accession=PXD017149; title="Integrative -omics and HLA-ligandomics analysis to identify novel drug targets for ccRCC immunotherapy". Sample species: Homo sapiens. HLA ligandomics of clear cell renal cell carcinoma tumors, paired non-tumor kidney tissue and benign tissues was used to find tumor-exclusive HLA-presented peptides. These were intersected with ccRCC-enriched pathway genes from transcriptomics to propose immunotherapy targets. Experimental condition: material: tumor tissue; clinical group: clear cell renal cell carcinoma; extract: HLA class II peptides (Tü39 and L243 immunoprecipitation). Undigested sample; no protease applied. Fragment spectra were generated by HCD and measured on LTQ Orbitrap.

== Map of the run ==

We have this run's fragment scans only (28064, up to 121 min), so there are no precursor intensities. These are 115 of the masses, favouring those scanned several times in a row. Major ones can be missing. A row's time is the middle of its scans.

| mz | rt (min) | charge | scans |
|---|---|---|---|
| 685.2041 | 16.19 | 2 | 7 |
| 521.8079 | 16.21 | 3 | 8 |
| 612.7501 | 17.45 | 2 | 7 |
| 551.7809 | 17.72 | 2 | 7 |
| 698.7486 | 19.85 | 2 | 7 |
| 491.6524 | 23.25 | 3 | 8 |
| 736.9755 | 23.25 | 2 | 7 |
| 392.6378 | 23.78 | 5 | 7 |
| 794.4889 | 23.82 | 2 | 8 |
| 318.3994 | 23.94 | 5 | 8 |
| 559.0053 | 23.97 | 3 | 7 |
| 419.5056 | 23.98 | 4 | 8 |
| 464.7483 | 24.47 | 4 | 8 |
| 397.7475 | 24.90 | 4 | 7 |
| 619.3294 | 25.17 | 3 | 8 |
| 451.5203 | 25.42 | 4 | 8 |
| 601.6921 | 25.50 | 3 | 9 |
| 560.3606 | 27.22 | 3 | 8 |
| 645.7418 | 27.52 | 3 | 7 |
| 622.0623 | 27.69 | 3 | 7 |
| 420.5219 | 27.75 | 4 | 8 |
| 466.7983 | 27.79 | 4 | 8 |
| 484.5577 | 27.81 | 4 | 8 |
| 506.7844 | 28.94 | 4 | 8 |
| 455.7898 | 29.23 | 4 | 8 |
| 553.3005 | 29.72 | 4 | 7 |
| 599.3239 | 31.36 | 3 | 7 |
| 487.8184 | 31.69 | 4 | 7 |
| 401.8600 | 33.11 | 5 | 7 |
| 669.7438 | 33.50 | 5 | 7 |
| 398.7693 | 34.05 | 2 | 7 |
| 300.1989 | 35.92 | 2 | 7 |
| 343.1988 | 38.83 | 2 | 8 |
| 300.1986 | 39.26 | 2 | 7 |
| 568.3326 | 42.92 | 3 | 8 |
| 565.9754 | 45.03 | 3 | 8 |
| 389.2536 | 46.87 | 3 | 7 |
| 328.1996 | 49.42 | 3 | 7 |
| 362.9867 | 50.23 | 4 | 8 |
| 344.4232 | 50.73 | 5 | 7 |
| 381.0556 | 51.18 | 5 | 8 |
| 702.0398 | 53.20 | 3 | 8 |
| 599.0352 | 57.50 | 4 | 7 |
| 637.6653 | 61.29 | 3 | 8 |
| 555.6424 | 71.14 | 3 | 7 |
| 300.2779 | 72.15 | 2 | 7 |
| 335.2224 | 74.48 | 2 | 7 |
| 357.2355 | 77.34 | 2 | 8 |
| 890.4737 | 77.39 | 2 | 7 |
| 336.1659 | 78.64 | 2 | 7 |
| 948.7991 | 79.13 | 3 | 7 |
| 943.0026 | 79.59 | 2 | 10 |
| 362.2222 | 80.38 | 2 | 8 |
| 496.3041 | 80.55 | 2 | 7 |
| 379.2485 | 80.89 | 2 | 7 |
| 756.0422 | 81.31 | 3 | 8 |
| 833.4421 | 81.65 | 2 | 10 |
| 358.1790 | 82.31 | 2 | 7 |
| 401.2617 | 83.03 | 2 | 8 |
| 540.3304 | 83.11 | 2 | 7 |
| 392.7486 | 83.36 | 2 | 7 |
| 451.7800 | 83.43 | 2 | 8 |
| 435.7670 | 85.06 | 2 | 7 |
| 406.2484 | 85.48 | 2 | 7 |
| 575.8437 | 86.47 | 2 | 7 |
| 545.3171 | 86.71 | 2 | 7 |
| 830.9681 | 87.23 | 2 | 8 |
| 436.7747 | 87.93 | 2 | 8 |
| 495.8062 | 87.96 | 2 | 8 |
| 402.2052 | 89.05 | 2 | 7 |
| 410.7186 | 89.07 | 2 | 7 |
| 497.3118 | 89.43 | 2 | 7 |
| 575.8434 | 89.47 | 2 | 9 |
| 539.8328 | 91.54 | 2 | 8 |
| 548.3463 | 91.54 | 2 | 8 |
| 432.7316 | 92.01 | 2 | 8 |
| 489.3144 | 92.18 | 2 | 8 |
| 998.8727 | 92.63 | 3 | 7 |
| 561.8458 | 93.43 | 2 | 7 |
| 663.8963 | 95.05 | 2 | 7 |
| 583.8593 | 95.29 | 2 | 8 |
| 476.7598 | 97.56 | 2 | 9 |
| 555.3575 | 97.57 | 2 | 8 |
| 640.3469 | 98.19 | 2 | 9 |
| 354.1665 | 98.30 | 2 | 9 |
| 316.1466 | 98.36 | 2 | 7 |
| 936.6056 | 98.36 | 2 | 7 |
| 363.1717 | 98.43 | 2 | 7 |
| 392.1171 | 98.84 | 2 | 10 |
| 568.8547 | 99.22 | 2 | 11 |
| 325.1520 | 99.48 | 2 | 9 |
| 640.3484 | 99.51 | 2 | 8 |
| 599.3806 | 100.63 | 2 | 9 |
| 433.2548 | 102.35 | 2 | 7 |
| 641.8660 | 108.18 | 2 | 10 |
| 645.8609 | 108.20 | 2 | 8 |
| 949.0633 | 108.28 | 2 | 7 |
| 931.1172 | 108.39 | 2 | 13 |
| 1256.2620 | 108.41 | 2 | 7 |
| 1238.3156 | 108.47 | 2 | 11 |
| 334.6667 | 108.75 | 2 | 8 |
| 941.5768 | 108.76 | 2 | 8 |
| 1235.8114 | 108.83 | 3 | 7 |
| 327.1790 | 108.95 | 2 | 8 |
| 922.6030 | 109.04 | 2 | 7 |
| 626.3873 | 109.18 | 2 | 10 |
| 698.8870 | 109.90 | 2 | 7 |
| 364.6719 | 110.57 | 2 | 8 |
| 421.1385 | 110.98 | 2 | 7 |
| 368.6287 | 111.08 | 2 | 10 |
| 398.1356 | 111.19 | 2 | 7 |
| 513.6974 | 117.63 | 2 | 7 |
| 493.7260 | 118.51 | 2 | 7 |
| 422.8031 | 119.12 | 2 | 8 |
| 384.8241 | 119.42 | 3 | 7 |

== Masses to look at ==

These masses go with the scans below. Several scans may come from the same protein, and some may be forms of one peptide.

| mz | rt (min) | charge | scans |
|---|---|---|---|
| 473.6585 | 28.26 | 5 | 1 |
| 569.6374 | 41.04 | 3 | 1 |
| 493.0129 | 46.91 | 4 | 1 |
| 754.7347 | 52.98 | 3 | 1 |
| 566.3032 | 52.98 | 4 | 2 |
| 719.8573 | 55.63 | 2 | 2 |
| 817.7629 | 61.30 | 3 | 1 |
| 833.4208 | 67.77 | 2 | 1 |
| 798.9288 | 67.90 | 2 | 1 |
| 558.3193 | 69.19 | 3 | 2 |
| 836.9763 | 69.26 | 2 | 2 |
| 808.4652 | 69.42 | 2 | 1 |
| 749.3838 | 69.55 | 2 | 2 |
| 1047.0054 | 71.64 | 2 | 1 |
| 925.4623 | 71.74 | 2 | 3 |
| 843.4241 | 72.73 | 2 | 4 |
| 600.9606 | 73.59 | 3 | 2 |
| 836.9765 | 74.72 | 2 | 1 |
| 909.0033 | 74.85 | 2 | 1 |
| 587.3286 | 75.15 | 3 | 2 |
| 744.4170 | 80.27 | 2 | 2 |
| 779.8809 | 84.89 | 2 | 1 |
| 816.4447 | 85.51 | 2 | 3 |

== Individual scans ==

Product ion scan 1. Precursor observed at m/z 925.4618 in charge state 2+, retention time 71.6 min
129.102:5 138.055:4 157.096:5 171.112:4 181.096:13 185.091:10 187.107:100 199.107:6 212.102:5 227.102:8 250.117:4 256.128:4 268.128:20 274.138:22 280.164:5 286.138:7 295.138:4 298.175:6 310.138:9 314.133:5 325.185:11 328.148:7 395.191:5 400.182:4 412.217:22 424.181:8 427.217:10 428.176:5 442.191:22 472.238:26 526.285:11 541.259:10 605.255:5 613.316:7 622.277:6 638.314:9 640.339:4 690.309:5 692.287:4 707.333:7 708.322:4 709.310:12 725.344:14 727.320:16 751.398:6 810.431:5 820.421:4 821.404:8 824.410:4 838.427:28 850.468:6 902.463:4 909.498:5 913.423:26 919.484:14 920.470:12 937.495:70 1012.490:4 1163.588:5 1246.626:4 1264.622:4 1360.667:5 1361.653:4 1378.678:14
Fragment matches: 157.096 a2, 171.112 internal-PT-CO, 181.096 internal-PT-H2O, 185.091 b2, 187.107 y2, 199.107 internal-PT, 212.102 internal-NP, 227.102 internal-PE, 256.128 y3-H2O, 268.128 internal-PTS-H2O, 274.138 y3, 280.164 b3-H2O, 286.138 internal-PTS, 298.175 b3, 310.138 internal-PET-H2O, 314.133 internal-PSE, 325.185 internal-PIN, 328.148 internal-PET, 395.191 b4-NH3, 400.182 internal-NPTS, 412.217 b4, 427.217 internal-PSEI, 428.176 internal-NPSE, 442.191 internal-PETN, 472.238 y5, 526.285 internal-PSEIV, 638.314 internal-PINPSE, 707.333 b7-H2O, 708.322 b7-NH3, 725.344 b7, 810.431 a8, 820.421 b8-H2O, 821.404 b8-NH3, 838.427 b8, 909.498 a9, 913.423 y9, 919.484 b9-H2O, 920.470 b9-NH3, 937.495 b9, 1012.490 y10, 1163.588 b11, 1246.626 b12-H2O, 1360.667 b13-H2O, 1361.653 b13-NH3, 1378.678 b13
Call: SPINPSEIVPETNPTSPA
Match confidence: 0.99
Runners-up: n/a
Protein: Low-density lipoprotein receptor-related protein 2 (LRP2, P98164)

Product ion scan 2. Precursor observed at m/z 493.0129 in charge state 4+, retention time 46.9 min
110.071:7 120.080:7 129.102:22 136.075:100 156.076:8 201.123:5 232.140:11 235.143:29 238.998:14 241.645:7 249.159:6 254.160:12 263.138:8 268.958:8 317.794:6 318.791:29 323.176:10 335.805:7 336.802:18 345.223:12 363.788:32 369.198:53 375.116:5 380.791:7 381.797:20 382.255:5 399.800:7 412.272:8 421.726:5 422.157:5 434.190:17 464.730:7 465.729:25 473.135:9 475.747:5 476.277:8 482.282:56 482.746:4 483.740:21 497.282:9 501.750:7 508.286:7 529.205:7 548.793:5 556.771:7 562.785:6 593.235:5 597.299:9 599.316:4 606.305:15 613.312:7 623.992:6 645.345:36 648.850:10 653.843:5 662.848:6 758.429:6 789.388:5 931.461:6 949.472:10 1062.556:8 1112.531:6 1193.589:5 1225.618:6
Fragment matches: 110.071 imm H, 136.075 imm Y, 156.076 y1, 201.123 internal-SL, 235.143 a2, 241.645 y4²⁺, 263.138 b2, 323.176 y5²⁺, 369.198 y3, 482.282 y4, 562.785 b9²⁺, 597.299 b10-H2O²⁺, 606.305 b10²⁺, 623.992 y15³⁺, 645.345 y5, 653.843 b11-H2O²⁺, 662.848 b11²⁺, 758.429 y6, 1193.589 b10-H2O
Call: VYKERVGEYSLYIGRH
Match confidence: 0.99
Runners-up: n/a
Protein: Serum amyloid P-component (APCS, P02743)

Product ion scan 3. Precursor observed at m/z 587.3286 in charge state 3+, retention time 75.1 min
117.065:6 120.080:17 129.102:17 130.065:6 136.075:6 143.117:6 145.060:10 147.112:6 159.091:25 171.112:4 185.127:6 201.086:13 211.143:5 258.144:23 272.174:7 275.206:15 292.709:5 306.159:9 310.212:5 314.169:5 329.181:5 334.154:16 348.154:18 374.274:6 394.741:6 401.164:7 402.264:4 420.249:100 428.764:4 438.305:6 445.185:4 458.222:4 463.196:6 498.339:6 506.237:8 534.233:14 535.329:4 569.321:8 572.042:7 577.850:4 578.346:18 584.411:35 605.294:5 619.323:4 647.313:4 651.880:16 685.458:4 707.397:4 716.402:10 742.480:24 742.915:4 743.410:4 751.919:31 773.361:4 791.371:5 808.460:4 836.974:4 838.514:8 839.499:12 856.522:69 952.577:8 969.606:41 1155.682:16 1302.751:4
Fragment matches: 117.065 a2, 120.080 imm F, 129.102 y1-H2O, 143.117 internal-GI-CO, 145.060 b2, 147.112 y1, 159.091 imm W, 171.112 internal-GI, 185.127 internal-IA, 201.086 internal-AE, 211.143 internal-PL, 258.144 b3, 275.206 y2, 292.709 y5²⁺, 306.159 internal-FW-CO, 310.212 internal-PLV, 314.169 internal-IAE, 329.181 b4, 334.154 internal-FW, 348.154 internal-AEF, 374.274 y3, 420.249 y8-NH3²⁺, 428.764 y8²⁺, 438.305 internal-PLVK, 445.185 internal-EFW-H2O, 458.222 b5, 463.196 internal-EFW, 534.233 internal-AEFW, 578.346 y10²⁺, 584.411 y5, 605.294 b6, 651.880 y11²⁺, 685.458 y6, 707.397 y12-H2O²⁺, 716.402 y12²⁺, 742.480 y7, 742.915 y13-H2O²⁺, 743.410 y13-NH3²⁺, 751.919 y13²⁺, 773.361 b7-H2O, 791.371 b7, 808.460 y14²⁺, 836.974 y15²⁺, 838.514 y8-H2O, 839.499 y8-NH3, 856.522 y8, 952.577 y9-NH3, 969.606 y9, 1155.682 y10, 1302.751 y11
Call: SGIAEFWINGTPLVKK
Match confidence: 0.99
Runners-up: n/a
Protein: Serum amyloid P-component (APCS, P02743)

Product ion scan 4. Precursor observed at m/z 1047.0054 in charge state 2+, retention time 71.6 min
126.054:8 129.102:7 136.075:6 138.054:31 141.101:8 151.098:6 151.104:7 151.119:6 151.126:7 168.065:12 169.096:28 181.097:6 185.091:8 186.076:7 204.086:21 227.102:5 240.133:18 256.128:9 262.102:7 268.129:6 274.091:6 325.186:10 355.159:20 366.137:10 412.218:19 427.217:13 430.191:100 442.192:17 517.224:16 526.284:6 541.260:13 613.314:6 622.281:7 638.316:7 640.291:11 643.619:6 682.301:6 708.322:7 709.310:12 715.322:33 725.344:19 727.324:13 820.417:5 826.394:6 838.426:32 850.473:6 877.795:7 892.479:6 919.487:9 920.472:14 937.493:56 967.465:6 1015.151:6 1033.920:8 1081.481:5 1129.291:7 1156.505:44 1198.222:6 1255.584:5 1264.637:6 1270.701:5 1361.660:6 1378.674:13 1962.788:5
Relative to scan 1, the neutral mass is about 243.09 Da heavier. The peaks in common include that scan's b2, b4, b7, b8, b9 and b13. Shifted by that mass: scan 1's y2 to 430.191 (y5 here), y3 to 517.224 (y6 here), y5 to 715.322 (y8 here), y9 to 1156.505 (y12 here), y10 to 1255.584 (y13 here).
Fragment matches: 141.101 internal-PA-CO, 169.096 internal-PA, 185.091 b2, 227.102 internal-PE, 240.133 internal-PAA, 256.128 internal-SPA, 262.102 y3, 325.186 internal-PIN, 355.159 internal-PAAD, 412.218 b4, 427.217 internal-PSEI, 430.191 y5, 442.192 internal-PETN, 517.224 y6, 526.284 internal-PSEIV, 640.291 internal-PETNPT, 708.322 b7-NH3, 715.322 y8, 725.344 b7, 820.417 b8-H2O, 838.426 b8, 919.487 b9-H2O, 920.472 b9-NH3, 937.493 b9, 1156.505 y12, 1255.584 y13, 1264.637 b12, 1361.660 b13-NH3, 1378.674 b13
Call: SPINPSEIVPETNPTSPAADG
Match confidence: 0.99
Runners-up: n/a
Protein: Low-density lipoprotein receptor-related protein 2 (LRP2, P98164)

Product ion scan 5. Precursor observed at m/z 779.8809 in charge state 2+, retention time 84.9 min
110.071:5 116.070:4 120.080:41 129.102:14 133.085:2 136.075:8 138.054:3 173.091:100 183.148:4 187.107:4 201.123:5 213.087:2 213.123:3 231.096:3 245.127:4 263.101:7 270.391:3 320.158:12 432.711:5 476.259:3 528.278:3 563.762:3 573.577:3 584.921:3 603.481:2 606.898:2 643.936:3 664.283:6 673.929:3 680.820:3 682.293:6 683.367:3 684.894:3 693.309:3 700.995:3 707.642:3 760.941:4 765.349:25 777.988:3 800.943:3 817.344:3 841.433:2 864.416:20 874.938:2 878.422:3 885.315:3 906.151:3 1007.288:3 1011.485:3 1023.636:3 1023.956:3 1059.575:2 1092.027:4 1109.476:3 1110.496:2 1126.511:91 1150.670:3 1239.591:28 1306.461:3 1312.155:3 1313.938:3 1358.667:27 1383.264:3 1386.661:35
Fragment matches: 120.080 imm F, 136.075 imm Y, 173.091 y2, 245.127 internal-FP, 263.101 internal-FD, 320.158 y3, 432.711 b8²⁺, 476.259 b4, 563.762 b10²⁺, 765.349 b7, 864.416 b8, 1011.485 b9, 1109.476 b10-NH3, 1126.511 b10, 1239.591 b11, 1358.667 a12, 1386.661 b12
Call: RGVYSSDVFDIFPG
Match confidence: 0.99
Runners-up: n/a
Protein: Ceruloplasmin (CP, P00450)

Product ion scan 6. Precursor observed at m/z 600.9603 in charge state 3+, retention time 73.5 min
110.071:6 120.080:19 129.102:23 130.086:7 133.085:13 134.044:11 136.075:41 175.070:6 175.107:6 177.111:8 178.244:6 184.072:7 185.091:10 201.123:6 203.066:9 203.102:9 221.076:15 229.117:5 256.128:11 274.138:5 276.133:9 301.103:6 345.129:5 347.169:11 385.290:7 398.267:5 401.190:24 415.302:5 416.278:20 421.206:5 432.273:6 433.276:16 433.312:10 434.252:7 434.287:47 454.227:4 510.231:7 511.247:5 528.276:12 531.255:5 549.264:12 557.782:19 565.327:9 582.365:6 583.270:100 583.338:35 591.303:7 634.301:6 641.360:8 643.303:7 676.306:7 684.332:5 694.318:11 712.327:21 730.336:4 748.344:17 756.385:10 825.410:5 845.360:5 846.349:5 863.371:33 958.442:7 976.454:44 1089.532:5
Fragment matches: 120.080 imm F, 134.044 y1, 136.075 imm Y, 175.107 a2, 185.091 b2-H2O, 203.066 y2-H2O, 203.102 b2, 221.076 y2, 256.128 b3-H2O, 274.138 b3, 347.169 internal-AFQ, 421.206 b4, 510.231 internal-AFQY, 531.255 b5-H2O, 549.264 b5, 634.301 y6, 684.332 a6, 694.318 b6-H2O, 712.327 b6, 730.336 y7-H2O, 748.344 y7, 825.410 b7, 845.360 y8-H2O, 846.349 y8-NH3, 863.371 y8, 958.442 y9-H2O, 976.454 y9, 1089.532 y10
Call: TTAFQYIIDNKGIDSD
Match confidence: 0.99
Runners-up: n/a
Protein: Cathepsin S (CTSS, P25774)

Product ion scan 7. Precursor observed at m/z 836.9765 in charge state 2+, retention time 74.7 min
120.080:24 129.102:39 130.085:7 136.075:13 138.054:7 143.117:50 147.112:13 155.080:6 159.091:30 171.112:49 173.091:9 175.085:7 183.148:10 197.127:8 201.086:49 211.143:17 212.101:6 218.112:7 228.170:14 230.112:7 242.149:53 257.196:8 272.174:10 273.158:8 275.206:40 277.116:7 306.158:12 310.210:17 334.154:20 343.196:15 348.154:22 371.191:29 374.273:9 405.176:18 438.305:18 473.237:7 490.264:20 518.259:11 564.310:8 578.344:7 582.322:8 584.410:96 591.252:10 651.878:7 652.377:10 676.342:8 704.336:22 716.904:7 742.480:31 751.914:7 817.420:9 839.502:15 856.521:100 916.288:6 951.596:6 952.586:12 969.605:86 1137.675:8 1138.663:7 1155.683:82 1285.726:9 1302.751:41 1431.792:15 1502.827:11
Relative to scan 3, this peptide measures about 87.03 Da lighter. Shared peaks include that scan's y7, y8, y9, y10, y10²⁺, y11, y11²⁺ and y13²⁺. Moved by the same mass: that scan's b3 to 171.112 (b2 here), b4 to 242.149 (b3 here), b5 to 371.191 (b4 here), b6 to 518.259 (b5 here), b7 to 704.336 (b6 here).
Fragment matches: 120.080 imm F, 129.102 y1-H2O, 130.085 y1-NH3, 143.117 a2, 147.112 y1, 159.091 imm W, 171.112 b2, 173.091 internal-AE-CO, 183.148 internal-PL-CO, 201.086 internal-AE, 211.143 internal-PL, 228.170 internal-VK, 242.149 b3, 257.196 y2-H2O, 275.206 y2, 277.116 internal-EF, 306.158 internal-FW-CO, 310.210 internal-PLV, 334.154 internal-FW, 343.196 a4, 348.154 internal-AEF, 371.191 b4, 374.273 y3, 438.305 internal-PLVK, 490.264 a5, 518.259 b5, 578.344 y10²⁺, 584.410 y5, 651.878 y11²⁺, 652.377 y11²⁺+i, 676.342 a6, 704.336 b6, 742.480 y7, 751.914 y13²⁺, 817.420 b7, 839.502 y8-NH3, 856.521 y8, 951.596 y9-H2O, 952.586 y9-NH3, 969.605 y9, 1137.675 y10-H2O, 1138.663 y10-NH3, 1155.683 y10, 1285.726 y11-NH3, 1302.751 y11, 1431.792 y12, 1502.827 y13
Call: GIAEFWINGTPLVKK
Match confidence: 0.99
Runners-up: n/a
Protein: Serum amyloid P-component (APCS, P02743)

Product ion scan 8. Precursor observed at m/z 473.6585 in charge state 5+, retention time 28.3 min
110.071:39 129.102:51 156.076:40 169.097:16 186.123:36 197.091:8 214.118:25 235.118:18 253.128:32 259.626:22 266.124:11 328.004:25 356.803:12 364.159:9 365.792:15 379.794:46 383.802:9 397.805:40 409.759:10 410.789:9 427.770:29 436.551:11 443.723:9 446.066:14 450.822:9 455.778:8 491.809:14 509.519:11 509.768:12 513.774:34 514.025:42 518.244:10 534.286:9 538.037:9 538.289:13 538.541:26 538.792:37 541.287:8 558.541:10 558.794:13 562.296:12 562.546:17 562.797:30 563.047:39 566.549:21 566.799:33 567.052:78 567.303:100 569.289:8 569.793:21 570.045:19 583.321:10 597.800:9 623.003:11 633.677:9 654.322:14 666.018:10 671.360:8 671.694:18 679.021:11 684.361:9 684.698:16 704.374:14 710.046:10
Fragment matches: 110.071 imm H, 156.076 y1, 186.123 a2, 197.091 b2-NH3, 214.118 b2, 235.118 y2-H2O, 253.128 y2, 259.626 y4²⁺, 364.159 y3-NH3, 518.244 y4, 684.698 y17³⁺
Call: VNVPKTRRTFCKKCGKHQPH
Match confidence: 0.90
Runners-up: n/a
Protein: Large ribosomal subunit protein eL42 (RPL36A, P83881) (or a close relative)

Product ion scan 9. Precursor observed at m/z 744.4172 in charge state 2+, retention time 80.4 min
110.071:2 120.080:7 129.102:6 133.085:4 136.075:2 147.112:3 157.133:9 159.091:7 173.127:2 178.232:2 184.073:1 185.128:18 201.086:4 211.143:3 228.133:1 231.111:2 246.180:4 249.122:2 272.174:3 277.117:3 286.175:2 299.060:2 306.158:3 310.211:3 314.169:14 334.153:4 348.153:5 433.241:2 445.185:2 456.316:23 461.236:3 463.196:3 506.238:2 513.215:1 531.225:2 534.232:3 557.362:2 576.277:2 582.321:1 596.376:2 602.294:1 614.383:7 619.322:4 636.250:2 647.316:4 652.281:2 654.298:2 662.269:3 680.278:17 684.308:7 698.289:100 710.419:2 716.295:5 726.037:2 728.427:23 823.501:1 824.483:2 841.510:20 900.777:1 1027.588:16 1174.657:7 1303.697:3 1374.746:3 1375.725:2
Fragment matches: 120.080 imm F, 129.102 y1-H2O, 147.112 y1, 157.133 a2, 159.091 imm W, 185.128 b2, 201.086 internal-AE, 211.143 internal-PL, 228.133 internal-IN, 246.180 y2, 249.122 internal-EF-CO, 277.117 internal-EF, 286.175 a3, 306.158 internal-FW-CO, 310.211 internal-PLV, 314.169 b3, 334.153 internal-FW, 348.153 internal-AEF, 433.241 a4, 445.185 internal-EFW-H2O, 456.316 y4, 461.236 b4, 463.196 internal-EFW, 534.232 internal-AEFW, 557.362 y5, 576.277 internal-EFWI, 596.376 y6-H2O, 614.383 y6, 619.322 a5, 647.316 b5, 710.419 y7-H2O, 728.427 y7, 823.501 y8-H2O, 824.483 y8-NH3, 841.510 y8, 1027.588 y9, 1174.657 y10, 1303.697 y11, 1374.746 y12
Call: IAEFWINGTPLVK
Match confidence: 0.99
Runners-up: n/a
Protein: Serum amyloid P-component (APCS, P02743)

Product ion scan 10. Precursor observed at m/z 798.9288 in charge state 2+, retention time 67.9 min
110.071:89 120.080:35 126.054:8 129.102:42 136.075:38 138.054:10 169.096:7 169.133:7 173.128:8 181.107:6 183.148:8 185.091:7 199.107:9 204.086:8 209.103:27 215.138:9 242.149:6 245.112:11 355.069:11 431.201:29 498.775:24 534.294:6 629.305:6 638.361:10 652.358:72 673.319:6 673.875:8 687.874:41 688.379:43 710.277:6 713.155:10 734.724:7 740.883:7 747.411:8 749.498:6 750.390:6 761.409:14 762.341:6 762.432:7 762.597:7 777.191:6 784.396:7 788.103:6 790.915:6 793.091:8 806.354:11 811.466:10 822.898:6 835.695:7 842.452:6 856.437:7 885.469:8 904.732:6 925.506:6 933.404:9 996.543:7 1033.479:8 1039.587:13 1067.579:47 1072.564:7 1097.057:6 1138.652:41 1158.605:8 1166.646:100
Fragment matches: 110.071 imm H, 120.080 imm F, 181.107 internal-HA-CO, 209.103 internal-HA, 242.149 internal-AAV, 431.201 y4, 498.775 b9²⁺, 534.294 b10²⁺, 652.358 b12²⁺, 687.874 b13²⁺, 688.379 b13²⁺+i, 740.883 y14-NH3²⁺, 761.409 b14²⁺, 811.466 b7, 925.506 b8, 996.543 b9, 1039.587 a10, 1067.579 b10, 1138.652 a11, 1166.646 b11
Call: VDREVIVNAAVHAFG
Match confidence: 0.99
Runners-up: n/a
Protein: Low-density lipoprotein receptor-related protein 2 (LRP2, P98164)

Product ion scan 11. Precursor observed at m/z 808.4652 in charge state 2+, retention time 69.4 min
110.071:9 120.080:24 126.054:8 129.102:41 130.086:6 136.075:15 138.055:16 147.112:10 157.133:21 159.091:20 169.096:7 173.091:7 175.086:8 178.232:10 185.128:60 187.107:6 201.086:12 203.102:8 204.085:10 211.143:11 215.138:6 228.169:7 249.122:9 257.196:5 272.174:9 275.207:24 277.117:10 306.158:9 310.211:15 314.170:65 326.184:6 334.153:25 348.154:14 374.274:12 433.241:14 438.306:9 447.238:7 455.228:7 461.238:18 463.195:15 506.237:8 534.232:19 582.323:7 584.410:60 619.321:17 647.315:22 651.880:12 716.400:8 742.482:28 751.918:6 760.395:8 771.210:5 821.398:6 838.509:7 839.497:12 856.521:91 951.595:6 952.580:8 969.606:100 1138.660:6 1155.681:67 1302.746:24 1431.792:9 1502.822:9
Relative to scan 7, this peptide measures about 57.02 Da lighter. Recurring here: scan 7's y8, y9, y10, y11, y11²⁺, y12, y13 and y13²⁺. Shifted by that mass: scan 7's b3 to 185.128 (b2 here), b4 to 314.170 (b3 here), b5 to 461.238 (b4 here), b6 to 647.315 (b5 here), b7 to 760.395 (b6 here).
Fragment matches: 120.080 imm F, 129.102 y1-H2O, 130.086 y1-NH3, 147.112 y1, 157.133 a2, 159.091 imm W, 173.091 internal-AE-CO, 185.128 b2, 201.086 internal-AE, 211.143 internal-PL, 228.169 internal-VK, 249.122 internal-EF-CO, 257.196 y2-H2O, 275.207 y2, 277.117 internal-EF, 306.158 internal-FW-CO, 310.211 internal-PLV, 314.170 b3, 334.153 internal-FW, 348.154 internal-AEF, 374.274 y3, 433.241 a4, 438.306 internal-PLVK, 447.238 internal-FWI, 461.238 b4, 463.195 internal-EFW, 534.232 internal-AEFW, 584.410 y5, 619.321 a5, 647.315 b5, 651.880 y11²⁺, 716.400 y12²⁺, 742.482 y7, 751.918 y13²⁺, 760.395 b6, 838.509 y8-H2O, 839.497 y8-NH3, 856.521 y8, 951.595 y9-H2O, 952.580 y9-NH3, 969.606 y9, 1138.660 y10-NH3, 1155.681 y10, 1302.746 y11, 1431.792 y12, 1502.822 y13
Call: IAEFWINGTPLVKK
Match confidence: 0.99
Runners-up: n/a
Protein: Serum amyloid P-component (APCS, P02743)

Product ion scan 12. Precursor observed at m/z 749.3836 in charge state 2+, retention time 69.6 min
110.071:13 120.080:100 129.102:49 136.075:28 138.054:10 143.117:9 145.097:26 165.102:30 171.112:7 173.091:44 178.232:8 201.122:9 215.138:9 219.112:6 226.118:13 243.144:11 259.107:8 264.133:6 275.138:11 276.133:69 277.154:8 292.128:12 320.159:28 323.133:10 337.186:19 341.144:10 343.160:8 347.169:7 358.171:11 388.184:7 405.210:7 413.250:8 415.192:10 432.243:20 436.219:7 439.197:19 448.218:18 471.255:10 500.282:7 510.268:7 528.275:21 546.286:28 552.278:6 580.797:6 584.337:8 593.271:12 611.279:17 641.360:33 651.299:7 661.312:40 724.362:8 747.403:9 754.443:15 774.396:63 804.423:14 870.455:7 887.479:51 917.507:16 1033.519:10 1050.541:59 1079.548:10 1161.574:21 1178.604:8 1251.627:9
Fragment matches: 120.080 imm F, 136.075 imm Y, 143.117 internal-GI-CO, 145.097 a2, 171.112 internal-GI, 173.091 b2, 219.112 internal-AF, 243.144 internal-NK, 264.133 internal-QY-CO, 276.133 internal-FQ, 277.154 internal-YI, 292.128 internal-QY, 320.159 b3, 343.160 internal-IDN, 347.169 internal-AFQ, 358.171 internal-DNK, 405.210 internal-QYI, 413.250 internal-NKGI, 415.192 internal-DNKG, 432.243 y4, 439.197 internal-FQY, 448.218 b4, 471.255 internal-IDNK, 528.275 y5-H2O, 546.286 y5, 552.278 internal-FQYI, 580.797 y10-H2O²⁺, 593.271 b5-H2O, 611.279 b5, 661.312 y6, 724.362 b6, 774.396 y7, 870.455 y8-NH3, 887.479 y8, 1033.519 y9-NH3, 1050.541 y9, 1161.574 y10-NH3, 1178.604 y10, 1251.627 b11
Call: TAFQYIIDNKGID
Match confidence: 0.99
Runners-up: n/a
Protein: Cathepsin S (CTSS, P25774)

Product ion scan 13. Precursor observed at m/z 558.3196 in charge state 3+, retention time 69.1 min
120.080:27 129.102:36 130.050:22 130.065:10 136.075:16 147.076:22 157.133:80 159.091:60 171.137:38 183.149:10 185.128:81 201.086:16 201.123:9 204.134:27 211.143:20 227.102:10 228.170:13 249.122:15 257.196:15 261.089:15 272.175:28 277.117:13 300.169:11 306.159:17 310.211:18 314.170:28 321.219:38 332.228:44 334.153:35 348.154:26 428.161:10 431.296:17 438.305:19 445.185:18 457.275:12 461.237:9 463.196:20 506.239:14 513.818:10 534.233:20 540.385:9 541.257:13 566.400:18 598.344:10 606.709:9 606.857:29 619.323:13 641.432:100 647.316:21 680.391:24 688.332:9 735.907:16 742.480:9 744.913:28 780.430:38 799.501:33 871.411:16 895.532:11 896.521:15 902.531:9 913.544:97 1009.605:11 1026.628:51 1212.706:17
Relative to scan 11, this peptide measures about 57.02 Da heavier. Recurring here: that scan's b2, b3, b4 and b5. Shifted by that mass: scan 11's y1 to 204.134 (y2 here), y2 to 332.228 (y3 here), y3 to 431.296 (y4 here), y5 to 641.432 (y6 here), y7 to 799.501 (y8 here).
Fragment matches: 120.080 imm F, 157.133 a2, 159.091 imm W, 183.149 internal-PL-CO, 185.128 b2, 201.086 internal-AE, 204.134 y2, 211.143 internal-PL, 228.170 internal-VK, 249.122 internal-EF-CO, 257.196 internal-KK, 272.175 internal-WI-CO, 277.117 internal-EF, 300.169 internal-WI, 306.159 internal-FW-CO, 310.211 internal-PLV, 314.170 b3, 321.219 y6²⁺, 332.228 y3, 334.153 internal-FW, 348.154 internal-AEF, 431.296 y4, 438.305 internal-PLVK, 445.185 internal-EFW-H2O, 457.275 y9²⁺, 461.237 b4, 463.196 internal-EFW, 513.818 y10²⁺, 534.233 internal-AEFW, 566.400 internal-PLVKK, 598.344 y11-NH3²⁺, 606.857 y11²⁺, 619.323 a5, 641.432 y6, 647.316 b5, 680.391 y12²⁺, 735.907 y13-H2O²⁺, 742.480 y7, 744.913 y13²⁺, 780.430 y14²⁺, 799.501 y8, 895.532 y9-H2O, 896.521 y9-NH3, 913.544 y9, 1009.605 y10-NH3, 1026.628 y10, 1212.706 y11
Call: IAEFWINGTPLVKKG
Match confidence: 0.99
Runners-up: n/a
Protein: Serum amyloid P-component (APCS, P02743)

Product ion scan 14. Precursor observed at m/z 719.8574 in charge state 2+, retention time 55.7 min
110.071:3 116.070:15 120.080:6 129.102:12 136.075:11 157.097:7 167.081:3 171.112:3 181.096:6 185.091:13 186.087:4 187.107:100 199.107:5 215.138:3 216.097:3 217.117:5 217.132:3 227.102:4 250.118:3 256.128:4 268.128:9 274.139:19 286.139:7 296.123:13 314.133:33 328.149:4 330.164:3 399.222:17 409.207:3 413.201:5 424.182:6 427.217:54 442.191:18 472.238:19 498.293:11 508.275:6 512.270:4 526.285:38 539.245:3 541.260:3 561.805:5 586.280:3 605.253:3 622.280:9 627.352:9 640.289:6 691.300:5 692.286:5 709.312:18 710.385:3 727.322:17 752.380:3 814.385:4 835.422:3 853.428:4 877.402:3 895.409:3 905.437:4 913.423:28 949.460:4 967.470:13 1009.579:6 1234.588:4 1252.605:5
Compared with scan 1, the neutral mass is about 411.21 Da lighter. The peaks in common include that scan's y2, y3, y5 and y9. Shifted by that mass: that scan's b7 to 314.133 (b3 here), b8 to 427.217 (b4 here), b9 to 526.285 (b5 here), b11 to 752.380 (b7 here), b13 to 967.470 (b9 here).
Fragment matches: 157.097 a2, 167.081 b2-H2O, 171.112 internal-PT-CO, 181.096 internal-PT-H2O, 185.091 b2, 187.107 y2, 199.107 internal-PT, 216.097 internal-TN, 227.102 internal-PE, 256.128 y3-H2O, 274.139 y3, 286.139 a3, 296.123 b3-H2O, 314.133 b3, 328.149 internal-PET, 330.164 internal-SEI, 399.222 a4, 409.207 b4-H2O, 427.217 b4, 442.191 internal-PETN, 472.238 y5, 498.293 a5, 508.275 b5-H2O, 526.285 b5, 539.245 internal-PETNP, 586.280 y6, 640.289 internal-PETNPT, 752.380 b7, 835.422 b8-H2O, 853.428 b8, 895.409 y9-H2O, 913.423 y9, 949.460 b9-H2O, 967.470 b9, 1234.588 b12-H2O, 1252.605 b12
Call: PSEIVPETNPTSPA
Match confidence: 0.99
Runners-up: n/a
Protein: Low-density lipoprotein receptor-related protein 2 (LRP2, P98164)

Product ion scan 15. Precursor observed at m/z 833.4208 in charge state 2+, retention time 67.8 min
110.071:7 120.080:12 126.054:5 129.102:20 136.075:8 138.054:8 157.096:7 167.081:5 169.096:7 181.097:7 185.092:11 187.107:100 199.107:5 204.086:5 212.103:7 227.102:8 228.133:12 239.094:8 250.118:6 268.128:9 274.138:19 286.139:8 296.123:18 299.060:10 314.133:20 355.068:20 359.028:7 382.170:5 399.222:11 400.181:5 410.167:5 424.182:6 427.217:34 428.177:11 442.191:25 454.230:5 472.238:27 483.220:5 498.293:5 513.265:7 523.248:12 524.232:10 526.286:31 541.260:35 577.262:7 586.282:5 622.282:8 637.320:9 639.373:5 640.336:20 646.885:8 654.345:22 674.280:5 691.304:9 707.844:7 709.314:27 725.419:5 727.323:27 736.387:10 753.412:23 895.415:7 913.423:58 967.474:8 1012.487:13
Against scan 1, this peptide measures about 184.08 Da lighter. Recurring here: scan 1's y2, y3, y5, y9 and y10. Shifted by that mass: scan 1's b4 to 228.133 (b2 here), b7 to 541.260 (b5 here), b8 to 654.345 (b6 here), b9 to 753.412 (b7 here).
Fragment matches: 157.096 internal-PS-CO, 167.081 internal-PS-H2O, 169.096 y2-H2O, 181.097 internal-PT-H2O, 185.092 internal-PS, 187.107 y2, 199.107 internal-PT, 212.103 internal-NP, 227.102 internal-PE, 228.133 b2, 268.128 internal-PTS-H2O, 274.138 y3, 286.139 internal-PTS, 296.123 internal-PSE-H2O, 314.133 internal-PSE, 400.181 internal-NPTS, 427.217 internal-PSEI, 428.177 internal-NPSE, 442.191 internal-PETN, 454.230 y5-H2O, 472.238 y5, 513.265 a5, 523.248 b5-H2O, 524.232 b5-NH3, 526.286 internal-PSEIV, 541.260 b5, 586.282 y6, 637.320 b6-NH3, 654.345 b6, 725.419 a7, 736.387 b7-NH3, 753.412 b7, 895.415 y9-H2O, 913.423 y9, 1012.487 y10
Call: INPSEIVPETNPTSPA
Match confidence: 0.99
Runners-up: n/a
Protein: Low-density lipoprotein receptor-related protein 2 (LRP2, P98164)

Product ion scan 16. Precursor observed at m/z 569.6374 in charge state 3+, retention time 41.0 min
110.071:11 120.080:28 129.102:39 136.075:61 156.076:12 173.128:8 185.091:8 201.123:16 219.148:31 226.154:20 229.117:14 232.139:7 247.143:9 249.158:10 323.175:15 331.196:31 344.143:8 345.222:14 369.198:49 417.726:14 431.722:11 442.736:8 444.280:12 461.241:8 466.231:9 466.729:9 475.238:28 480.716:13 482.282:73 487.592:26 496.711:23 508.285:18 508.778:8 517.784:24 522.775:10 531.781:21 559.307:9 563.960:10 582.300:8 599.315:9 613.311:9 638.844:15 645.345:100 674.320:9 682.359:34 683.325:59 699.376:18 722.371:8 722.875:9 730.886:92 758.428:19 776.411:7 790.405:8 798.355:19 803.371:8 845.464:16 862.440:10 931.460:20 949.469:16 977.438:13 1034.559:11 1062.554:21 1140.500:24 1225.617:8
Against scan 2, the neutral mass is about 262.13 Da lighter. The peaks in common include scan 2's y1, y3, y4, y5, y5²⁺ and y6. Shifted by that mass, divided by the ion's charge: that scan's b9²⁺ to 431.722 (b7²⁺ here), b10²⁺ to 475.238 (b8²⁺ here), b11²⁺ to 531.781 (b9²⁺ here).
Fragment matches: 110.071 imm H, 136.075 imm Y, 156.076 y1, 173.128 internal-SL-CO, 201.123 internal-SL, 323.175 y5²⁺, 369.198 y3, 431.722 b7²⁺, 466.231 b8-H2O²⁺, 466.729 b8-NH3²⁺, 475.238 b8²⁺, 482.282 y4, 522.775 b9-H2O²⁺, 531.781 b9²⁺, 563.960 precursor-NH3³⁺, 613.311 b10²⁺, 645.345 y5, 699.376 b6, 758.428 y6, 776.411 b13²⁺, 845.464 y7, 862.440 b7, 931.460 b8-H2O, 949.469 b8, 1034.559 a9, 1062.554 b9, 1225.617 b10
Call: KERVGEYSLYIGRH
Match confidence: 0.99
Runners-up: n/a
Protein: Serum amyloid P-component (APCS, P02743)

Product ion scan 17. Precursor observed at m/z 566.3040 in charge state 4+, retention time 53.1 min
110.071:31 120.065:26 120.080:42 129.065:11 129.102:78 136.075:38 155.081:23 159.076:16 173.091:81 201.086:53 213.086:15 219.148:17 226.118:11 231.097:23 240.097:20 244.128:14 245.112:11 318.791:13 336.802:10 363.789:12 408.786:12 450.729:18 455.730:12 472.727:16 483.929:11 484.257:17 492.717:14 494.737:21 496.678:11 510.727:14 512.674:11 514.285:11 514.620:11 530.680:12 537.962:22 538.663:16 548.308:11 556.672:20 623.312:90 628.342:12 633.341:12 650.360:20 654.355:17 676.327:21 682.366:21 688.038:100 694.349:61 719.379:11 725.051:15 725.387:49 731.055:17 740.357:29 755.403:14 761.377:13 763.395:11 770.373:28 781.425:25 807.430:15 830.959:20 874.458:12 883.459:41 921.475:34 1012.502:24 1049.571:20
Fragment matches: 110.071 imm H, 120.065 y1, 136.075 imm Y, 159.076 internal-TG, 173.091 a2, 201.086 b2, 213.086 internal-ET-H2O, 231.097 internal-ET, 244.128 internal-DK, 623.312 y5, 628.342 b17³⁺, 650.360 y11²⁺, 654.355 y17³⁺, 688.038 y18³⁺, 694.349 y6, 719.379 b13-H2O²⁺, 731.055 y19³⁺, 781.425 y13²⁺, 807.430 y7, 830.959 y14²⁺, 921.475 y8, 1049.571 y9
Call: AETGDKVYVHLKNLASRPYT
Match confidence: 0.99
Runners-up: n/a
Protein: Ceruloplasmin (CP, P00450)

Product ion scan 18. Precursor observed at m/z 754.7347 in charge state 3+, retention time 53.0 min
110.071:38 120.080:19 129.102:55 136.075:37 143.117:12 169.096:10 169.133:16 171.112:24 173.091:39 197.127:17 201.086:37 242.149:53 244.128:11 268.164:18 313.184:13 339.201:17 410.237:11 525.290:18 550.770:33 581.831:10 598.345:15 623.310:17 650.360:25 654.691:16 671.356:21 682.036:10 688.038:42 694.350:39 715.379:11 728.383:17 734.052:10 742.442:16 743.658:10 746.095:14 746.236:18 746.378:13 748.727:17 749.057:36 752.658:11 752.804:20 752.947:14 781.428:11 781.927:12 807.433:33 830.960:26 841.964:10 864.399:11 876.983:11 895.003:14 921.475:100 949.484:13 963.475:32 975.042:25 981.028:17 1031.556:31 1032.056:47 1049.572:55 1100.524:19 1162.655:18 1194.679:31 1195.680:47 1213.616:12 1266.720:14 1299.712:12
Same neutral mass as scan 17, at another charge and at about the same time. Recurring here: scan 17's y6, y7, y8, y9, y11²⁺, y13²⁺, y14²⁺ and y18³⁺.
Fragment matches: 110.071 imm H, 136.075 imm Y, 173.091 a2, 201.086 b2, 244.128 internal-DK, 525.290 y9²⁺, 550.770 b10²⁺, 581.831 y10²⁺, 623.310 y5, 650.360 y11²⁺, 671.356 b12²⁺, 688.038 y18³⁺, 694.350 y6, 728.383 b13²⁺, 748.727 precursor-H2O³⁺, 749.057 precursor-NH3³⁺, 781.428 y13²⁺, 781.927 y13²⁺+i, 807.433 y7, 830.960 y14²⁺, 864.399 b8, 895.003 y15²⁺, 921.475 y8, 963.475 b9, 981.028 y17²⁺, 1031.556 y18²⁺, 1032.056 y18²⁺+i, 1049.572 y9, 1100.524 b10, 1162.655 y10, 1213.616 b11, 1299.712 y11
Call: AETGDKVYVHLKNLASRPYT
Match confidence: 0.99
Runners-up: n/a
Protein: Ceruloplasmin (CP, P00450)

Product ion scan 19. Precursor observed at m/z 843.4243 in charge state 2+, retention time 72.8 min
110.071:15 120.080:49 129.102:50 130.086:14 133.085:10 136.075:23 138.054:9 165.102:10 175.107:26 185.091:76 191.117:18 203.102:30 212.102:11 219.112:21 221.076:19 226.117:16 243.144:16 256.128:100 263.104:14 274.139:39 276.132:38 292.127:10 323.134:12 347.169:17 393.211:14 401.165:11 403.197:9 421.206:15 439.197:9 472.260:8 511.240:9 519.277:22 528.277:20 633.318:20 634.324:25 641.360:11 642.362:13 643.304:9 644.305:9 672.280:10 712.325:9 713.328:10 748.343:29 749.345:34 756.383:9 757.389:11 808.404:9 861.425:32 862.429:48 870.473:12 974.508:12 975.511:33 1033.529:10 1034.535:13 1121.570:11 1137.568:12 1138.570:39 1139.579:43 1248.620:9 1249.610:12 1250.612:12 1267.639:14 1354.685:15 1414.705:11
Relative to scan 6, the neutral mass is about 115.03 Da lighter. The peaks in common include that scan's b2, b3, b4 and b6. Moved by the same mass: scan 6's y6 to 519.277 (y5 here), y7 to 633.318 (y6 here), y8 to 748.343 (y7 here), y9 to 861.425 (y8 here), y10 to 974.508 (y9 here).
Fragment matches: 120.080 imm F, 136.075 imm Y, 175.107 a2, 185.091 b2-H2O, 191.117 internal-AF-CO, 203.102 b2, 219.112 internal-AF, 221.076 y2, 243.144 internal-NK, 256.128 b3-H2O, 274.139 b3, 276.132 internal-FQ, 292.127 internal-QY, 347.169 internal-AFQ, 393.211 a4, 403.197 b4-H2O, 421.206 b4, 439.197 internal-FQY, 519.277 y5, 633.318 y6, 712.325 b6, 748.343 y7, 861.425 y8, 974.508 y9, 1137.568 y10
Call: TTAFQYIIDNKGIDS
Match confidence: 0.99
Runners-up: n/a
Protein: Cathepsin S (CTSS, P25774)

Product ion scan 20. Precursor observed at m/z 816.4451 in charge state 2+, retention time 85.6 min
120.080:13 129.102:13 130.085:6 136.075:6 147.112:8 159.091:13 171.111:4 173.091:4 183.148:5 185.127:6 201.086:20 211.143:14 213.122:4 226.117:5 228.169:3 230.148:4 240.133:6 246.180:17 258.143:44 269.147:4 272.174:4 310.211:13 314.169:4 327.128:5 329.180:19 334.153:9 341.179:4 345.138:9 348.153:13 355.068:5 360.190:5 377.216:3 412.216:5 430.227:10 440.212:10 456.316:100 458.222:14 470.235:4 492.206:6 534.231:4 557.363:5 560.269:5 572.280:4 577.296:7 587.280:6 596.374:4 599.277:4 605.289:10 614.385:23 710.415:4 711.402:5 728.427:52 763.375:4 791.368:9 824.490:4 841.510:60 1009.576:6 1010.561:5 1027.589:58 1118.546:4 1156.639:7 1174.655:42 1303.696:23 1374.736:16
Against scan 3, the neutral mass is about 128.09 Da lighter. Shared peaks include scan 3's b3, b4, b5, b6, b7 and y1. Shifted by that mass: scan 3's y3 to 246.180 (y2 here), y5 to 456.316 (y4 here), y6 to 557.363 (y5 here), y7 to 614.385 (y6 here), y8 to 728.427 (y7 here).
Fragment matches: 120.080 imm F, 129.102 y1-H2O, 130.085 y1-NH3, 147.112 y1, 159.091 imm W, 171.111 internal-GI, 173.091 internal-AE-CO, 183.148 internal-PL-CO, 185.127 internal-IA, 201.086 internal-AE, 211.143 internal-PL, 228.169 y2-H2O, 230.148 a3, 240.133 b3-H2O, 246.180 y2, 258.143 b3, 310.211 internal-PLV, 314.169 internal-IAE, 329.180 b4, 334.153 internal-FW, 348.153 internal-AEF, 430.227 a5, 440.212 b5-H2O, 456.316 y4, 458.222 b5, 534.231 internal-AEFW, 557.363 y5, 577.296 a6, 587.280 b6-H2O, 596.374 y6-H2O, 605.289 b6, 614.385 y6, 710.415 y7-H2O, 711.402 y7-NH3, 728.427 y7, 763.375 a7, 791.368 b7, 824.490 y8-NH3, 841.510 y8, 1009.576 y9-H2O, 1010.561 y9-NH3, 1027.589 y9, 1156.639 y10-H2O, 1174.655 y10, 1303.696 y11, 1374.736 y12
Call: SGIAEFWINGTPLVK
Match confidence: 0.99
Runners-up: n/a
Protein: Serum amyloid P-component (APCS, P02743)

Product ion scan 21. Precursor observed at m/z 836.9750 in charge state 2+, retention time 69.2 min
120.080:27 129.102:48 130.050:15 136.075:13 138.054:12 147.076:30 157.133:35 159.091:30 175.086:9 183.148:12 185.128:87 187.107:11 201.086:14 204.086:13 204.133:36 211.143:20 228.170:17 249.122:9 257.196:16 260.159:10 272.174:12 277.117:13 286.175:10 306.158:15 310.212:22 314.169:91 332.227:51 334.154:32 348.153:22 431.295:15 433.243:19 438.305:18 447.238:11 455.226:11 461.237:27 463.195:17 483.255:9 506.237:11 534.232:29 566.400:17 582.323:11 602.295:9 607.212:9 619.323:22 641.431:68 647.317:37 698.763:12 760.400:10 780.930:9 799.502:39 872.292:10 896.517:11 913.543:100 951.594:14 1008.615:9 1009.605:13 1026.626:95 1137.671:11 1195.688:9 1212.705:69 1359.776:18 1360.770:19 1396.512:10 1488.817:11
The same neutral mass as scan 13, in a different charge state and at about the same time. The peaks in common include scan 13's y2, y3, y4, y6, y8, y9, y10 and y11.
Fragment matches: 120.080 imm F, 157.133 a2, 159.091 imm W, 183.148 internal-PL-CO, 185.128 b2, 187.107 y2-NH3, 201.086 internal-AE, 204.133 y2, 211.143 internal-PL, 228.170 internal-VK, 249.122 internal-EF-CO, 257.196 internal-KK, 277.117 internal-EF, 286.175 a3, 306.158 internal-FW-CO, 310.212 internal-PLV, 314.169 b3, 332.227 y3, 334.154 internal-FW, 348.153 internal-AEF, 431.295 y4, 433.243 a4, 438.305 internal-PLVK, 447.238 internal-FWI, 461.237 b4, 463.195 internal-EFW, 534.232 internal-AEFW, 566.400 internal-PLVKK, 619.323 a5, 641.431 y6, 647.317 b5, 760.400 b6, 799.502 y8, 896.517 y9-NH3, 913.543 y9, 1008.615 y10-H2O, 1009.605 y10-NH3, 1026.626 y10, 1195.688 y11-NH3, 1212.705 y11, 1359.776 y12, 1360.770 y12+i, 1488.817 y13
Call: IAEFWINGTPLVKKG
Match confidence: 0.99
Runners-up: n/a
Protein: Serum amyloid P-component (APCS, P02743)

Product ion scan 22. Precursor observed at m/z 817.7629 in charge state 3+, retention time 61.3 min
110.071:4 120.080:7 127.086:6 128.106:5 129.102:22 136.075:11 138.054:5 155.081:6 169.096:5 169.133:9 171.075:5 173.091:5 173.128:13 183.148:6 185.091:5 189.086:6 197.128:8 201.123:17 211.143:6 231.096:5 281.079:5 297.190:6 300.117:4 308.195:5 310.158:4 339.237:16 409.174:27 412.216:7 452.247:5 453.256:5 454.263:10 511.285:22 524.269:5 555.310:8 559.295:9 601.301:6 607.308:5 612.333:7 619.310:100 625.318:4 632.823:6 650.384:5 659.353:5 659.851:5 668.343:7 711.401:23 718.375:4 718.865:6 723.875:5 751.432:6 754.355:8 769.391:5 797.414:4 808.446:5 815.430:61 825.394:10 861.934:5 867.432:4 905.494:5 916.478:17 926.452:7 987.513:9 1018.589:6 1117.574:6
Fragment matches: 155.081 internal-AT-H2O, 169.096 internal-PA, 169.133 internal-VP-CO, 173.091 internal-AT, 173.128 a2, 183.148 internal-PL-CO, 197.128 internal-VP, 201.123 b2, 211.143 internal-PL, 231.096 internal-ET, 281.079 y2, 297.190 internal-PAK, 308.195 internal-PPL, 310.158 y5²⁺, 339.237 internal-PIK, 409.174 y3, 412.216 internal-PAKD, 453.256 b9²⁺, 454.263 internal-PIKD, 511.285 internal-PAKDV, 524.269 internal-PPLSE, 555.310 y5-CH4SO, 601.301 y5-H2O, 612.333 b6, 619.310 y5, 625.318 internal-PPLSET, 650.384 internal-PVPIKD, 659.353 b13-H2O²⁺, 659.851 b13-NH3²⁺, 711.401 b7, 718.375 y6, 723.875 b14-H2O²⁺, 751.432 y7-CH4SO, 797.414 y7-H2O, 808.446 b8, 815.430 y7, 861.934 y16-H2O²⁺, 916.478 y8, 987.513 y9, 1018.589 b10
Call: VTPAKDVPPLSETEATPVPIKDM(ox)
Match confidence: 0.99
Runners-up: n/a
Protein: Microtubule-associated protein 4 (MAP4, P27816)

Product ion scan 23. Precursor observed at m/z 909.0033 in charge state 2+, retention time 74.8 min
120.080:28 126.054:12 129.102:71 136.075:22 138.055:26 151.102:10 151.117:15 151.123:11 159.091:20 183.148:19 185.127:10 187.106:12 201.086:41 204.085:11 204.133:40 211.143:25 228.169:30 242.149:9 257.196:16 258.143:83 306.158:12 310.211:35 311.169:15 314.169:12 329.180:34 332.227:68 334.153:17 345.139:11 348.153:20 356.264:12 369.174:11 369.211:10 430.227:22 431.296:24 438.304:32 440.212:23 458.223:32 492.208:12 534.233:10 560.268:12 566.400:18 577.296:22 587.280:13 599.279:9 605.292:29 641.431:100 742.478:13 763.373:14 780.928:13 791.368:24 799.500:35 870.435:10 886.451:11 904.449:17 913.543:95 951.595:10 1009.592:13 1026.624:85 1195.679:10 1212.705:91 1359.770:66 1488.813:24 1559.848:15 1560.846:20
Compared with scan 3, this peptide measures about 57.03 Da heavier. The peaks in common include that scan's b3, b4, b5, b6 and b7. Shifted by that mass: scan 3's y2 to 332.227 (y3 here), y3 to 431.296 (y4 here), y5 to 641.431 (y6 here), y6 to 742.478 (y7 here), y7 to 799.500 (y8 here).
Fragment matches: 120.080 imm F, 159.091 imm W, 183.148 internal-PL-CO, 185.127 internal-IA, 187.106 y2-NH3, 201.086 internal-AE, 204.133 y2, 211.143 internal-PL, 228.169 internal-VK, 242.149 internal-GIA, 257.196 internal-KK, 258.143 b3, 306.158 internal-FW-CO, 310.211 internal-PLV, 311.169 b4-H2O, 314.169 internal-IAE, 329.180 b4, 332.227 y3, 334.153 internal-FW, 348.153 internal-AEF, 356.264 internal-VKK, 369.211 internal-GTPL, 430.227 a5, 431.296 y4, 438.304 internal-PLVK, 440.212 b5-H2O, 458.223 b5, 534.233 internal-AEFW, 566.400 internal-PLVKK, 577.296 a6, 587.280 b6-H2O, 605.292 b6, 641.431 y6, 742.478 y7, 763.373 a7, 791.368 b7, 799.500 y8, 904.449 b8, 913.543 y9, 1009.592 y10-NH3, 1026.624 y10, 1195.679 y11-NH3, 1212.705 y11, 1359.770 y12, 1488.813 y13, 1559.848 y14, 1560.846 y14+i
Call: SGIAEFWINGTPLVKKG
Match confidence: 0.99
Runners-up: n/a
Protein: Serum amyloid P-component (APCS, P02743)

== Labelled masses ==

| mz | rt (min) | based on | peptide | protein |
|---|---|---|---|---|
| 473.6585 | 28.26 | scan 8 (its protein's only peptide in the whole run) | VNVPKTRRTFCKKCGKHQPH | RPL36A (or a close relative) (rests on one peptide) |
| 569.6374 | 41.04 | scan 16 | KERVGEYSLYIGRH | APCS |
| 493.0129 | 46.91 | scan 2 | VYKERVGEYSLYIGRH | APCS |
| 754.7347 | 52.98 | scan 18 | AETGDKVYVHLKNLASRPYT | CP |
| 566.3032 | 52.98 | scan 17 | AETGDKVYVHLKNLASRPYT | CP |
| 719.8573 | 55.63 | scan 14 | PSEIVPETNPTSPA | LRP2 |
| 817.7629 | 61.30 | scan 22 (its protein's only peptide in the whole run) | VTPAKDVPPLSETEATPVPIKDM(ox) | MAP4 (rests on one peptide) |
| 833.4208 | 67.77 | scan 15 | INPSEIVPETNPTSPA | LRP2 |
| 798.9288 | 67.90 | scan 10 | VDREVIVNAAVHAFG | LRP2 |
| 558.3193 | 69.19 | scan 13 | IAEFWINGTPLVKKG | APCS |
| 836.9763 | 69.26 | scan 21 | IAEFWINGTPLVKKG | APCS |
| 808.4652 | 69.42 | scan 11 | IAEFWINGTPLVKK | APCS |
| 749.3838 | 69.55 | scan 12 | TAFQYIIDNKGID | CTSS |
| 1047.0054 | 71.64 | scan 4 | SPINPSEIVPETNPTSPAADG | LRP2 |
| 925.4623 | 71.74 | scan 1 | SPINPSEIVPETNPTSPA | LRP2 |
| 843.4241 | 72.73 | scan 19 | TTAFQYIIDNKGIDS | CTSS |
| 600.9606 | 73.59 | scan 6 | TTAFQYIIDNKGIDSD | CTSS |
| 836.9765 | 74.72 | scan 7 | GIAEFWINGTPLVKK | APCS |
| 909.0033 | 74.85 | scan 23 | SGIAEFWINGTPLVKKG | APCS |
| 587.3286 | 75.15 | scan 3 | SGIAEFWINGTPLVKK | APCS |
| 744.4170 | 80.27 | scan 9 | IAEFWINGTPLVK | APCS |
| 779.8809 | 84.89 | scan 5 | RGVYSSDVFDIFPG | CP |
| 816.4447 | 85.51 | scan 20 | SGIAEFWINGTPLVK | APCS |

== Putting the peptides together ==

- Scans 1, 4, 10, 14 and 15: 5 peptides of Low-density lipoprotein receptor-related protein 2 (LRP2, P98164). These scans cover residues 2583-2597 and 4554-4574 of its 4655 residues.
- Scans 2, 3, 7, 9, 11, 13, 16, 20, 21 and 23: 9 peptides of Serum amyloid P-component (APCS, P02743). These scans cover residues 82-97 and 121-137 of its 223 residues.
- Scans 5, 17 and 18: 2 peptides of Ceruloplasmin (CP, P00450). These scans cover residues 99-118 and 1008-1021 of its 1065 residues.
- Scans 6, 12 and 19: 3 peptides of Cathepsin S (CTSS, P25774). These scans cover residues 186-201 of its 331 residues.